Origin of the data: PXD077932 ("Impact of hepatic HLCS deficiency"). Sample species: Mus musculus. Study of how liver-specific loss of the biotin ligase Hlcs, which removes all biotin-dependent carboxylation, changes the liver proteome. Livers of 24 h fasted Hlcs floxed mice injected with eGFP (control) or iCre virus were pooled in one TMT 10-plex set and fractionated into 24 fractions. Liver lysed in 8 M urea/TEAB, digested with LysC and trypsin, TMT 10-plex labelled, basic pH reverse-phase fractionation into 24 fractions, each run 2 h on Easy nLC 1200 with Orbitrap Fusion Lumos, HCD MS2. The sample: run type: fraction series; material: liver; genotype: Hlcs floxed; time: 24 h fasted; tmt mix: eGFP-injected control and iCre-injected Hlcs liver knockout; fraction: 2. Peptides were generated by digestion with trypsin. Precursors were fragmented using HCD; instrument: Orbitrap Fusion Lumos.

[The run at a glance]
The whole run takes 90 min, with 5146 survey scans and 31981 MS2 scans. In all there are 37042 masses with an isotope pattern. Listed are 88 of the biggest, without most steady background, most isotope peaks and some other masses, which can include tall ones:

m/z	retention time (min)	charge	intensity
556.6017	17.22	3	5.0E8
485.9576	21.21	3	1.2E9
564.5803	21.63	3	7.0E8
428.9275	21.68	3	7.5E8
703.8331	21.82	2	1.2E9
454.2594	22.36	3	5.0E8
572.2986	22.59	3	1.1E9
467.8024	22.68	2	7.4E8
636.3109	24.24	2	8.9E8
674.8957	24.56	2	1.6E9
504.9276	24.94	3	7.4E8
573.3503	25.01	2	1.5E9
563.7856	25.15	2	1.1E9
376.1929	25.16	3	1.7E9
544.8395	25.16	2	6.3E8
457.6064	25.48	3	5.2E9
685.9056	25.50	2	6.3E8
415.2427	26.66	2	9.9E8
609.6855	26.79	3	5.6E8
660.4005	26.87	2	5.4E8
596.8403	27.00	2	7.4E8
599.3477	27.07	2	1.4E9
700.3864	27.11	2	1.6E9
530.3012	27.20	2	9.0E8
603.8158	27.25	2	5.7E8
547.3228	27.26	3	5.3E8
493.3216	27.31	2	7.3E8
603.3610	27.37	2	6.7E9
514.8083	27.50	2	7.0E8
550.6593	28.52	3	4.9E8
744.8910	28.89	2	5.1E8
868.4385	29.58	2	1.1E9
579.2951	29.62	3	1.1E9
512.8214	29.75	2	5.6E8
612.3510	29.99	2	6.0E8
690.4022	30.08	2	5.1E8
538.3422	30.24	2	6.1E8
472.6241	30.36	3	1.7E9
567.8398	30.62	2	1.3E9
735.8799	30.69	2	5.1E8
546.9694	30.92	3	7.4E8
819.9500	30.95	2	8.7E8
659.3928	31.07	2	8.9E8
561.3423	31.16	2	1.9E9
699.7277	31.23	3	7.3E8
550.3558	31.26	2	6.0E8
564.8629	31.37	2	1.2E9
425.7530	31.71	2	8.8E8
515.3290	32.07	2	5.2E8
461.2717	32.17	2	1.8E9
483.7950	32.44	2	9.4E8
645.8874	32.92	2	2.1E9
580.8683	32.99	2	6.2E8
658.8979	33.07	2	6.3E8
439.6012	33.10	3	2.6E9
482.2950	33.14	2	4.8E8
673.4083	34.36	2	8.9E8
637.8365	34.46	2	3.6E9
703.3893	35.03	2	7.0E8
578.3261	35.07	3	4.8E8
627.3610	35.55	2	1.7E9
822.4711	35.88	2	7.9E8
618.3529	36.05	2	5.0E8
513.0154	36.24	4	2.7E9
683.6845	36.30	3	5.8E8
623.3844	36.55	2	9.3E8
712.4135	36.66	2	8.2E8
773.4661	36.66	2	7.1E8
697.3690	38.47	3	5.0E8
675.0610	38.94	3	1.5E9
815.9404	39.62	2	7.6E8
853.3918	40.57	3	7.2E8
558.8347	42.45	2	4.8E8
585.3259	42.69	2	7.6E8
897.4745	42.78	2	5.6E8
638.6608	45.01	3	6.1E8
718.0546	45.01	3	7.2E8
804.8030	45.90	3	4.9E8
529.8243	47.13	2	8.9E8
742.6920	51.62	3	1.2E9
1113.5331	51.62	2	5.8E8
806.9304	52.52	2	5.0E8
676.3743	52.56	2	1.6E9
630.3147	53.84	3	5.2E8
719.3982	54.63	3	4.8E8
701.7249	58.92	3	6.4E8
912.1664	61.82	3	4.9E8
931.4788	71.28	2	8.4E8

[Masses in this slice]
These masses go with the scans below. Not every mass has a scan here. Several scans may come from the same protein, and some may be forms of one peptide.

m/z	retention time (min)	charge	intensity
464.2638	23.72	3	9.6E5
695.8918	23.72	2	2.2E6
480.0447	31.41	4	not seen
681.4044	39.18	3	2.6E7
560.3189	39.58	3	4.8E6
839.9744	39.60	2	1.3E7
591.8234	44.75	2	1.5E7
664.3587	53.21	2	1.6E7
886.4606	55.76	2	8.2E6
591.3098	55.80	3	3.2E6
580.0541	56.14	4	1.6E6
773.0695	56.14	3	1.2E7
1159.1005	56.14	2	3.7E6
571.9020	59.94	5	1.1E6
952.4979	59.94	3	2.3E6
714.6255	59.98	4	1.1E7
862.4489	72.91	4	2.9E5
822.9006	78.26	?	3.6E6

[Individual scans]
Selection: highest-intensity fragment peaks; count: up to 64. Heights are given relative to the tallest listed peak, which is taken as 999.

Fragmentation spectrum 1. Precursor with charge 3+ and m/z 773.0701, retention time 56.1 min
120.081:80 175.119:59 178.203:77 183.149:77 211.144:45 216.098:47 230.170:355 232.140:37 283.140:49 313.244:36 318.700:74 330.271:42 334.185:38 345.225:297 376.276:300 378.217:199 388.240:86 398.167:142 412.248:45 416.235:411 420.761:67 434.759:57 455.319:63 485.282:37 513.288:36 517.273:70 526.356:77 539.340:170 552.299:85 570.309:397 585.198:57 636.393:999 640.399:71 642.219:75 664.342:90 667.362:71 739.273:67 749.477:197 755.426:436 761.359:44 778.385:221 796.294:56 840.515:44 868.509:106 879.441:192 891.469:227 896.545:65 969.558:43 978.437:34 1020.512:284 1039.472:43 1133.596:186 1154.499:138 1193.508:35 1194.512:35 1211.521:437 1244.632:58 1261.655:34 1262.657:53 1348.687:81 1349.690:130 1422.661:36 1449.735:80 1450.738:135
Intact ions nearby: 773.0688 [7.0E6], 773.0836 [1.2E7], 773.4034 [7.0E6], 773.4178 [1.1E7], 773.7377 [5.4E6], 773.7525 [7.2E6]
Candidate: [TMT6plex]-GEPGPPDC[Carbamidomethyl]DGPLFLPYK[TMT6plex]
P(correct): 0.99
From: Ribosome-binding protein 1 (Rrbp1, Q99PL5)
Matched peaks: 376.276 (y1), 539.340 (y2), 636.393 (y3), 318.700 (y3(2+)), 749.477 (y4), 896.545 (y5), 416.235 (b2), 513.288 (b3), 570.309 (b4), 667.362 (b5), 879.441 (b7), 1039.472 (b8), 1154.499 (b9), 1211.521 (b10), 552.299 (b4-H2O), 1193.508 (b10-H2O), 388.240 (a2), 183.149 (PL-CO internal), 211.144 (PL internal), 585.198 (PPDC[Carbamidomethyl]D internal), 642.219 (PPDC[Carbamidomethyl]DG internal), 120.081 (imm(F)), 230.170 (whole tag), 1194.512 (b10-H2O isotope)

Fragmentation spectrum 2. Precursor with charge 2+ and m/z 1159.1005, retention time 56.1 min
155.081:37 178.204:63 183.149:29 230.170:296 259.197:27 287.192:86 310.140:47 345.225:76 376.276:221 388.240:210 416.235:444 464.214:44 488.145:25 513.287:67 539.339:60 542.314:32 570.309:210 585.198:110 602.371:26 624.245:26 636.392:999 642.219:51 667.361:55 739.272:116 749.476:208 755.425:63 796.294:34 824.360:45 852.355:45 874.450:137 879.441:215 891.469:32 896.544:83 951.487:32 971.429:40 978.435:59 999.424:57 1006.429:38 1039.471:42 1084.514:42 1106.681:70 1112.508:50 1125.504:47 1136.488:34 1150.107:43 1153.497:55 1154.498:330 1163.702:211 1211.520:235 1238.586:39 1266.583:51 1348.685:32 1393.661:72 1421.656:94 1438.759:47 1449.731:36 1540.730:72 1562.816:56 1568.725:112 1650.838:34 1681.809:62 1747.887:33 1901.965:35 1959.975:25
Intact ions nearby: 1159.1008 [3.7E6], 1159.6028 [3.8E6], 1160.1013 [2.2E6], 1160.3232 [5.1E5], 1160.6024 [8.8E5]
The same neutral mass as scan 1, in a different charge state and at about the same time. The peaks in common include that scan's b8, b9, b10, y1, y2, y3, y4 and y5.
Candidate: [TMT6plex]-GEPGPPDC[Carbamidomethyl]DGPLFLPYK[TMT6plex]
P(correct): 0.99
From: Ribosome-binding protein 1 (Rrbp1, Q99PL5)
Matched peaks: 376.276 (y1), 539.339 (y2), 636.392 (y3), 749.476 (y4), 896.544 (y5), 1106.681 (y7), 1163.702 (y8), 1438.759 (y10), 1650.838 (y12), 1747.887 (y13), 874.450 (y13(2+)), 1901.965 (y15), 951.487 (y15(2+)), 287.192 (b1), 416.235 (b2), 513.287 (b3), 570.309 (b4), 667.361 (b5), 879.441 (b7), 1039.471 (b8), 1154.498 (b9), 1211.520 (b10), 1421.656 (b12), 1568.725 (b13), 1681.809 (b14), 1136.488 (b9-H2O), 259.197 (a1), 388.240 (a2), 542.314 (a4), 1393.661 (a12), 1540.730 (a13), 155.081 (PG internal), 310.140 (PPD internal), 464.214 (PGPPD internal), 488.145 (PDC[Carbamidomethyl]D internal), 585.198 (PPDC[Carbamidomethyl]D internal), 624.245 (PGPPDC[Carbamidomethyl] internal), 642.219 (PPDC[Carbamidomethyl]DG internal), 230.170 (whole tag)

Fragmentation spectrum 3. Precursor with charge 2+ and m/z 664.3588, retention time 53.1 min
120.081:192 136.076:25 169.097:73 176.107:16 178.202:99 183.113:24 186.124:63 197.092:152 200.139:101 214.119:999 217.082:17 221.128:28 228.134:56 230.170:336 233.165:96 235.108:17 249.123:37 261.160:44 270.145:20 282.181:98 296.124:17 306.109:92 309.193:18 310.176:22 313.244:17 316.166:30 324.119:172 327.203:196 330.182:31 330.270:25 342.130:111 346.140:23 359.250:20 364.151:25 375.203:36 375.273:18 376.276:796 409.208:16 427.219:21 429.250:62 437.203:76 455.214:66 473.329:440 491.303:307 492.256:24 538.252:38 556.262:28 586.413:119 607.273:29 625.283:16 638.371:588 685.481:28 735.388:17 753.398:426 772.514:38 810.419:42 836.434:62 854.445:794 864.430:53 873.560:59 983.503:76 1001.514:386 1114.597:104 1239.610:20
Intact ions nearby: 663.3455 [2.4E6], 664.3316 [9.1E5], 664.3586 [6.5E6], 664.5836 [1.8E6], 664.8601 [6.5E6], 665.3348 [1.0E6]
Candidate: VNLFTDFDK[TMT6plex]
P(correct): 0.99
From: Eukaryotic translation initiation factor 3 subunit B (Eif3b, Q8JZQ9)
Matched peaks: 376.276 (y1), 491.303 (y2), 638.371 (y3), 753.398 (y4), 854.445 (y5), 1001.514 (y6), 1114.597 (y7), 214.119 (b2), 327.203 (b3), 359.250 (y1-NH3), 735.388 (y4-H2O), 836.434 (y5-H2O), 983.503 (y6-H2O), 492.256 (y6-H2O(2+)), 197.092 (b2-NH3), 309.193 (b3-H2O), 310.176 (b3-NH3), 186.124 (a2), 200.139 (NL-CO internal), 217.082 (TD internal), 221.128 (FT-CO internal), 228.134 (NL internal), 233.165 (LF-CO internal), 249.123 (FT internal), 261.160 (LF internal), 346.140 (FTD-H2O internal), 364.151 (FTD internal), 375.203 (NLF internal), 120.081 (imm(F)), 230.170 (whole tag)

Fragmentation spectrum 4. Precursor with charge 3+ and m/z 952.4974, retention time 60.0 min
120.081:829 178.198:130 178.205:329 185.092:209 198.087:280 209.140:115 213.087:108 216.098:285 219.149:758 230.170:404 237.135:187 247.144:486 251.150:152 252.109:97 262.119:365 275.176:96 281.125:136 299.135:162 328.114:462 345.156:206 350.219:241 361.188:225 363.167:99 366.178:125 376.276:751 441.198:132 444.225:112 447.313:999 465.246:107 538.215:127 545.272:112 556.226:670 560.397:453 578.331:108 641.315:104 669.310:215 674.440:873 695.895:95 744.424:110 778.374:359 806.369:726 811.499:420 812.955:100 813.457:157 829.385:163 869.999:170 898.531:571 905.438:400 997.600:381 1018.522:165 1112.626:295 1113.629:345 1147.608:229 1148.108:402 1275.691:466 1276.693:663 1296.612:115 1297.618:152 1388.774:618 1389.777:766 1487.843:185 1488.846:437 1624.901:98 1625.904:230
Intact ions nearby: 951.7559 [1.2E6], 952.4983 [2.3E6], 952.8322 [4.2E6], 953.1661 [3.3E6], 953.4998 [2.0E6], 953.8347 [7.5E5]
Candidate: VFNTTPDDLDLHVIYDVSHNIAK[TMT6plex]
P(correct): 0.99
From: RNA-splicing ligase RtcB homolog (Rtcb, Q99LF4)
Matched peaks: 376.276 (y1), 447.313 (y2), 560.397 (y3), 674.440 (y4), 811.499 (y5), 898.531 (y6), 997.600 (y7), 1112.626 (y8), 1275.691 (y9), 1388.774 (y10), 1487.843 (y11), 744.424 (y11(2+)), 1624.901 (y12), 812.955 (y12(2+)), 247.144 (b2), 361.188 (b3), 444.225 (b4-H2O), 545.272 (b5-H2O), 219.149 (a2), 185.092 (PD-CO internal), 198.087 (NT-H2O internal), 209.140 (HV-CO internal), 213.087 (PD internal), 216.098 (NT internal), 237.135 (HV internal), 251.150 (LH internal), 252.109 (HN internal), 262.119 (FN internal), 328.114 (PDD internal), 345.156 (FNT-H2O internal), 350.219 (LHV internal), 363.167 (FNT internal), 366.178 (DLH internal), 441.198 (PDDL internal), 465.246 (DLHV internal), 556.226 (PDDLD internal), 669.310 (PDDLDL internal), 120.081 (imm(F)), 230.170 (whole tag), 813.457 (y12(2+) isotope), 1113.629 (y8 isotope), 1276.693 (y9 isotope), 1389.777 (y10 isotope)

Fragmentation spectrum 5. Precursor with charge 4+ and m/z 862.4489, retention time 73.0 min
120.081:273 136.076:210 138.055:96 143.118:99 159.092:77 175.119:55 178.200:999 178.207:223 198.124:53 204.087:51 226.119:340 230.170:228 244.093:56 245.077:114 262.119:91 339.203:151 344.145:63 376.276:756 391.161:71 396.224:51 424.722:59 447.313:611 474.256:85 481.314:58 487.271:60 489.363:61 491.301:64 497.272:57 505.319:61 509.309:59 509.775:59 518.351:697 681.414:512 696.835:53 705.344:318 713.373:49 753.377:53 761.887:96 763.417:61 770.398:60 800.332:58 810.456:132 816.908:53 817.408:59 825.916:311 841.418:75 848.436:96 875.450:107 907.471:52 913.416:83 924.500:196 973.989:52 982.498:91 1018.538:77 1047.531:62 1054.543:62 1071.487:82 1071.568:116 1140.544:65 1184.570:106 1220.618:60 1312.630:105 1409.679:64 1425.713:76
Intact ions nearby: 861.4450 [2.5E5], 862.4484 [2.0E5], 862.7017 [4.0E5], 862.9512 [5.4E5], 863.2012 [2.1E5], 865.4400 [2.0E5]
Candidate: GLPQLGTLGAGNHYAEIQVVDEIFNEYAAK[TMT6plex]
P(correct): 0.90
From: RNA-splicing ligase RtcB homolog (Rtcb, Q99LF4)
Matched peaks: 376.276 (y1), 447.313 (y2), 518.351 (y3), 681.414 (y4), 810.456 (y5), 924.500 (y6), 1071.568 (y7), 396.224 (b4), 509.309 (b5), 907.471 (y6-NH3), 1054.543 (y7-NH3), 491.301 (b5-H2O), 143.118 (a2), 481.314 (a5), 198.124 (PQ-CO internal), 226.119 (PQ internal), 244.093 (NE internal), 245.077 (DE internal), 262.119 (FN internal), 339.203 (LPQ internal), 344.145 (VDE internal), 391.161 (FNE internal), 497.272 (PQLGT internal), 120.081 (imm(F)), 136.076 (imm(Y)), 230.170 (whole tag)

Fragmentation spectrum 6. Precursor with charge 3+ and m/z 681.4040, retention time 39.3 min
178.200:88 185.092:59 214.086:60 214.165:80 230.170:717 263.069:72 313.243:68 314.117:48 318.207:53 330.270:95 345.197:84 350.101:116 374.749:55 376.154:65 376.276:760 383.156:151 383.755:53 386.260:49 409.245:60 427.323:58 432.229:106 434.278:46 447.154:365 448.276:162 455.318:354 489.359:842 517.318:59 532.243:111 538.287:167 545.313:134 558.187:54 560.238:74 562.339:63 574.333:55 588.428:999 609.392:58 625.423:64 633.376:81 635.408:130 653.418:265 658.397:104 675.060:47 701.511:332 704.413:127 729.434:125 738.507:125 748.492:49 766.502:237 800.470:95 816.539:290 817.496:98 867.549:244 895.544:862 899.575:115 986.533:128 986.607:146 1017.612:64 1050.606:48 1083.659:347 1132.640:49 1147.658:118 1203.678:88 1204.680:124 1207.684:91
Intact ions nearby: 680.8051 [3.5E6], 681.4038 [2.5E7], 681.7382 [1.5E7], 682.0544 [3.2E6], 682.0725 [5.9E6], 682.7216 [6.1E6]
Candidate: K[TMT6plex]PPTLEPSM[Oxidation]DIVLK[TMT6plex]
P(correct): 0.98
From: Ribosome-binding protein 1 (Rrbp1, Q99PL5)
Matched peaks: 376.276 (y1), 489.359 (y2), 588.428 (y3), 701.511 (y4), 816.539 (y5), 1050.606 (y7), 1147.658 (y8), 574.333 (y8(2+)), 455.318 (b2), 653.418 (b4), 766.502 (b5), 383.755 (b5(2+)), 895.544 (b6), 448.276 (b6(2+)), 899.575 (y6-CH4SO), 986.607 (y7-CH4SO), 1083.659 (y8-CH4SO), 635.408 (b4-H2O), 318.207 (b4-H2O(2+)), 748.492 (b5-H2O), 374.749 (b5-H2O(2+)), 330.270 (a1), 427.323 (a2), 625.423 (a4), 738.507 (a5), 867.549 (a6), 185.092 (PS internal), 263.069 (M[Oxidation]D internal), 350.101 (SM[Oxidation]D internal), 376.154 (M[Oxidation]DI internal), 409.245 (PPTL internal), 447.154 (PSM[Oxidation]D internal), 538.287 (PPTLE internal), 560.238 (PSM[Oxidation]DI internal), 230.170 (whole tag)

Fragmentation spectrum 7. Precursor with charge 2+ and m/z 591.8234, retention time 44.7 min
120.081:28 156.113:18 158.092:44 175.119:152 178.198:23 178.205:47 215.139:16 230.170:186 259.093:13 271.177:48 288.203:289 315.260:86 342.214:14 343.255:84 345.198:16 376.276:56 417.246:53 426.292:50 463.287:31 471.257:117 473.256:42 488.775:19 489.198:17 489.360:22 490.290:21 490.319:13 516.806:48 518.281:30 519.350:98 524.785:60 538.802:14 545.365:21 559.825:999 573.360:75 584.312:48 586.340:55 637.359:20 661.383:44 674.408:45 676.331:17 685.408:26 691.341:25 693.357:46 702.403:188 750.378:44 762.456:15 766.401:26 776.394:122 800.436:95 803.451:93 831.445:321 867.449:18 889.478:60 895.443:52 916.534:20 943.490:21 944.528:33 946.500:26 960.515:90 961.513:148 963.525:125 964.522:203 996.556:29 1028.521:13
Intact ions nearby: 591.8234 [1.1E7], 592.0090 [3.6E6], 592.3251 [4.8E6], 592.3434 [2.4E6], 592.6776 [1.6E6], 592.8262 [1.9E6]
Candidate: [TMT6plex]-LM[Oxidation]FEELR
P(correct): 0.99
From: RNA-splicing ligase RtcB homolog (Rtcb, Q99LF4)
Matched peaks: 175.119 (y1), 288.203 (y2), 417.246 (y3), 693.357 (y5), 343.255 (b1), 490.290 (b2), 637.359 (b3), 766.401 (b4), 895.443 (b5), 158.092 (y1-NH3), 271.177 (y2-NH3), 676.331 (y5-NH3), 776.394 (y6-CH4SO), 426.292 (b2-CH4SO), 573.360 (b3-CH4SO), 702.403 (b4-CH4SO), 831.445 (b5-CH4SO), 944.528 (b6-CH4SO), 315.260 (a1), 867.449 (a5), 559.825 (p-CH4SO(2+)), 120.081 (imm(F)), 230.170 (whole tag)

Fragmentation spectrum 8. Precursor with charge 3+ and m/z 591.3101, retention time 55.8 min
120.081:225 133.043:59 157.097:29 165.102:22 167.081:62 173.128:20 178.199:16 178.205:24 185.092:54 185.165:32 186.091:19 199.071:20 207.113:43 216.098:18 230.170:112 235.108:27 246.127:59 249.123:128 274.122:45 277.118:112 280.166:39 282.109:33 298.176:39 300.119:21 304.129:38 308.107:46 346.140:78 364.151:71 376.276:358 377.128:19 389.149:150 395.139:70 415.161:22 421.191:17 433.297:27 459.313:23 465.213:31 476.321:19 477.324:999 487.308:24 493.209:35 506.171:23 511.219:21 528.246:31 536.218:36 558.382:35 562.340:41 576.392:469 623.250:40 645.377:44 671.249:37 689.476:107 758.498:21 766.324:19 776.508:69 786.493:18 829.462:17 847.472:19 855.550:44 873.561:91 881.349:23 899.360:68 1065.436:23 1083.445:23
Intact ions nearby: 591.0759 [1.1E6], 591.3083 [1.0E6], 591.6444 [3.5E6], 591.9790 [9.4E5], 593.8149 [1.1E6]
Candidate: FESFC[Carbamidomethyl]LDPSLVTK[TMT6plex]
P(correct): 0.99
From: Signal recognition particle subunit SRP68 (Srp68, Q8BMA6)
Matched peaks: 376.276 (y1), 477.324 (y2), 576.392 (y3), 689.476 (y4), 776.508 (y5), 873.561 (y6), 277.118 (b2), 364.151 (b3), 511.219 (b4), 671.249 (b5), 899.360 (b7), 1083.445 (b9), 459.313 (y2-H2O), 558.382 (y3-H2O), 758.498 (y5-H2O), 855.550 (y6-H2O), 346.140 (b3-H2O), 493.209 (b4-H2O), 766.324 (b6-H2O), 881.349 (b7-H2O), 1065.436 (b9-H2O), 249.123 (a2), 157.097 (PS-CO internal), 167.081 (PS-H2O internal), 185.092 (PS internal), 207.113 (SF-CO internal), 235.108 (SF internal), 246.127 (C[Carbamidomethyl]L-CO internal), 274.122 (C[Carbamidomethyl]L internal), 280.166 (PSL-H2O internal), 282.109 (DPS-H2O internal), 298.176 (PSL internal), 300.119 (DPS internal), 308.107 (FC[Carbamidomethyl] internal), 377.128 (SFC[Carbamidomethyl]-H2O internal), 389.149 (C[Carbamidomethyl]LD internal), 395.139 (SFC[Carbamidomethyl] internal), 421.191 (FC[Carbamidomethyl]L internal), 536.218 (FC[Carbamidomethyl]LD internal), 120.081 (imm(F)), 133.043 (imm(C(cam))), 230.170 (whole tag)

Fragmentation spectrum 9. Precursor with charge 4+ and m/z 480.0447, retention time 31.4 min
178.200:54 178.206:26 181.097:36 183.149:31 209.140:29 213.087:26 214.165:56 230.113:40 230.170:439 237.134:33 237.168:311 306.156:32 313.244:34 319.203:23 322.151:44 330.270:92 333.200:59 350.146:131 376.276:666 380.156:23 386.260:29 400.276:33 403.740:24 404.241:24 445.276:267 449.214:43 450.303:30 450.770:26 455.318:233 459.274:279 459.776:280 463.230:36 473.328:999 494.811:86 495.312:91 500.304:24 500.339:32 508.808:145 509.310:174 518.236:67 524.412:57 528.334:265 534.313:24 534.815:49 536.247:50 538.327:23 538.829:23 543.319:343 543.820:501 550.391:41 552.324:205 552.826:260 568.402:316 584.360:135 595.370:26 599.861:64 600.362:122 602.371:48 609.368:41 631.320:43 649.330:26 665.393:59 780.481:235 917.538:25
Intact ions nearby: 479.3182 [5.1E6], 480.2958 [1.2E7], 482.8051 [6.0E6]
Candidate: K[TMT6plex]PLPDHVSIVEPK[TMT6plex]
P(correct): 0.95
From: Small ribosomal subunit protein uS3 (Rps3, P62908)
Matched peaks: 376.276 (y1), 473.328 (y2), 237.168 (y2(2+)), 602.371 (y3), 455.318 (b2), 568.402 (b3), 780.481 (b5), 917.538 (b6), 459.274 (b6(2+)), 508.808 (b7(2+)), 552.324 (b8(2+)), 584.360 (y3-H2O), 550.391 (b3-H2O), 543.319 (b8-H2O(2+)), 599.861 (b9-H2O(2+)), 330.270 (a1), 209.140 (HV-CO internal), 213.087 (PD internal), 237.134 (HV internal), 350.146 (PDH internal), 449.214 (PDHV internal), 463.230 (LPDH internal), 536.247 (PDHVS internal), 649.330 (PDHVSI internal), 230.170 (whole tag), 459.776 (b6(2+) isotope), 509.310 (b7(2+) isotope), 552.826 (b8(2+) isotope)

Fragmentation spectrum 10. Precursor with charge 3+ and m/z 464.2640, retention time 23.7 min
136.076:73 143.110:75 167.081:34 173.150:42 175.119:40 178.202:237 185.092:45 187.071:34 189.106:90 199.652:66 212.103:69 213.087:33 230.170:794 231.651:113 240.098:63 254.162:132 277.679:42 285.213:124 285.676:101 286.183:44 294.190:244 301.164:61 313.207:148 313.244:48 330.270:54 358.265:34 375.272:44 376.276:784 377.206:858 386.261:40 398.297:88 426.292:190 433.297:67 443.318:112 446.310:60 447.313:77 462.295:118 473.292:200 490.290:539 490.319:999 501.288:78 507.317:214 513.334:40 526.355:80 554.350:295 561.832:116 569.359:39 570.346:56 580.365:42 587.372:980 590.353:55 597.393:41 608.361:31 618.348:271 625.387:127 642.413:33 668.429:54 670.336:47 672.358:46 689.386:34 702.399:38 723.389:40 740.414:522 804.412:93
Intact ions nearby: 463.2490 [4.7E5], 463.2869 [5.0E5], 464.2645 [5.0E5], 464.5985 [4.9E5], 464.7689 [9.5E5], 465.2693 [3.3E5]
Candidate: [TMT6plex]-M[Oxidation]LQADPNK[TMT6plex]
P(correct): 0.99
From: RNA-splicing ligase RtcB homolog (Rtcb, Q99LF4)
Matched peaks: 376.276 (y1), 490.319 (y2), 587.372 (y3), 294.190 (y3(2+)), 702.399 (y4), 377.206 (b1), 490.290 (b2), 618.348 (b3), 689.386 (b4), 804.412 (b5), 358.265 (y1-H2O), 473.292 (y2-NH3), 569.359 (y3-H2O), 570.346 (y3-NH3), 285.676 (y3-NH3(2+)), 426.292 (b2-CH4SO), 554.350 (b3-CH4SO), 625.387 (b4-CH4SO), 672.358 (b4-NH3), 740.414 (b5-CH4SO), 462.295 (a2), 590.353 (a3), 185.092 (DP-CO internal), 187.071 (AD internal), 212.103 (PN internal), 213.087 (DP internal), 230.170 (whole tag)

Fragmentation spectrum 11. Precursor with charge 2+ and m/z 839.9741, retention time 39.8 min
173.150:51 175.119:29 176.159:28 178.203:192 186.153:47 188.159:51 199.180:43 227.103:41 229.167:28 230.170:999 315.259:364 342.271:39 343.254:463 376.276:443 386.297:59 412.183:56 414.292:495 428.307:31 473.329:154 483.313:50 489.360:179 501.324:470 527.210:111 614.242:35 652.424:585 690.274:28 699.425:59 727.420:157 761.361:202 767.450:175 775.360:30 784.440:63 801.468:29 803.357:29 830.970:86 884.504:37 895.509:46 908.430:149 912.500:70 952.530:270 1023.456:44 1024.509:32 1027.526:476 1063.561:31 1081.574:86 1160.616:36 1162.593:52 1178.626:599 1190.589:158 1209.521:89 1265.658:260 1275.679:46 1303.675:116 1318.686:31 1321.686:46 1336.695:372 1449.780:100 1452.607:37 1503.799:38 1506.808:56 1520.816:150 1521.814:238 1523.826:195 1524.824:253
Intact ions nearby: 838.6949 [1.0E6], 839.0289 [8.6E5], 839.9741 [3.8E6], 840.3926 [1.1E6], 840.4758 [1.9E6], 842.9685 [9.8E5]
Candidate: [TMT6plex]-IASPEGQDYLK[TMT6plex]
P(correct): 0.99
From: RNA-splicing ligase RtcB homolog (Rtcb, Q99LF4)
Matched peaks: 376.276 (y1), 489.360 (y2), 652.424 (y3), 767.450 (y4), 895.509 (y5), 952.530 (y6), 1081.574 (y7), 1178.626 (y8), 1265.658 (y9), 1336.695 (y10), 343.254 (b1), 414.292 (b2), 501.324 (b3), 727.420 (b5), 784.440 (b6), 912.500 (b7), 1027.526 (b8), 1190.589 (b9), 1303.675 (b10), 1063.561 (y7-H2O), 1160.616 (y8-H2O), 1318.686 (y10-H2O), 483.313 (b3-H2O), 315.259 (a1), 386.297 (a2), 473.329 (a3), 699.425 (a5), 884.504 (a7), 1162.593 (a9), 1275.679 (a10), 830.970 (p-H2O(2+)), 227.103 (PE internal), 412.183 (PEGQ internal), 527.210 (PEGQD internal), 690.274 (PEGQDY internal), 230.170 (whole tag)

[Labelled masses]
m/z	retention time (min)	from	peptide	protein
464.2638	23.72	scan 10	[TMT6plex]-M[Oxidation]LQADPNK[TMT6plex]	Rtcb
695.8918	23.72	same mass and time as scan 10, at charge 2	[TMT6plex]-M[Oxidation]LQADPNK[TMT6plex]	Rtcb
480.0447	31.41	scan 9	K[TMT6plex]PLPDHVSIVEPK[TMT6plex]	Rps3
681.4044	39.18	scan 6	K[TMT6plex]PPTLEPSM[Oxidation]DIVLK[TMT6plex]	Rrbp1
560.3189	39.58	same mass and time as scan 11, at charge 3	[TMT6plex]-IASPEGQDYLK[TMT6plex]	Rtcb
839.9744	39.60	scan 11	[TMT6plex]-IASPEGQDYLK[TMT6plex]	Rtcb
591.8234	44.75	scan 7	[TMT6plex]-LM[Oxidation]FEELR	Rtcb
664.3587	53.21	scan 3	VNLFTDFDK[TMT6plex]	Eif3b
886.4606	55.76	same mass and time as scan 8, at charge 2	FESFC[Carbamidomethyl]LDPSLVTK[TMT6plex]	Srp68
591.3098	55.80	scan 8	FESFC[Carbamidomethyl]LDPSLVTK[TMT6plex]	Srp68
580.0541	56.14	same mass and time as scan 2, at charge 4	[TMT6plex]-GEPGPPDC[Carbamidomethyl]DGPLFLPYK[TMT6plex]	Rrbp1
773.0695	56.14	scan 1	[TMT6plex]-GEPGPPDC[Carbamidomethyl]DGPLFLPYK[TMT6plex]	Rrbp1
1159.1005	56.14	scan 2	[TMT6plex]-GEPGPPDC[Carbamidomethyl]DGPLFLPYK[TMT6plex]	Rrbp1
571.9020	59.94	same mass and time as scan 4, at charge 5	VFNTTPDDLDLHVIYDVSHNIAK[TMT6plex]	Rtcb
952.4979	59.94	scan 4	VFNTTPDDLDLHVIYDVSHNIAK[TMT6plex]	Rtcb
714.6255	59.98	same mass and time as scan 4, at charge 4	VFNTTPDDLDLHVIYDVSHNIAK[TMT6plex]	Rtcb
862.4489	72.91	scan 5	GLPQLGTLGAGNHYAEIQVVDEIFNEYAAK[TMT6plex]	Rtcb
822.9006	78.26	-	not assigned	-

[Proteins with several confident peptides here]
- Scans 1, 2 and 6: 2 peptides of Ribosome-binding protein 1 (Rrbp1, Q99PL5). These scans cover residues 838-854 and 1299-1312 of its 1605 residues.
- Scans 4, 5, 7, 10 and 11: 5 peptides of RNA-splicing ligase RtcB homolog (Rtcb, Q99LF4). These scans cover residues 45-51, 199-206, 215-244, 298-308 and 335-357 of its 505 residues.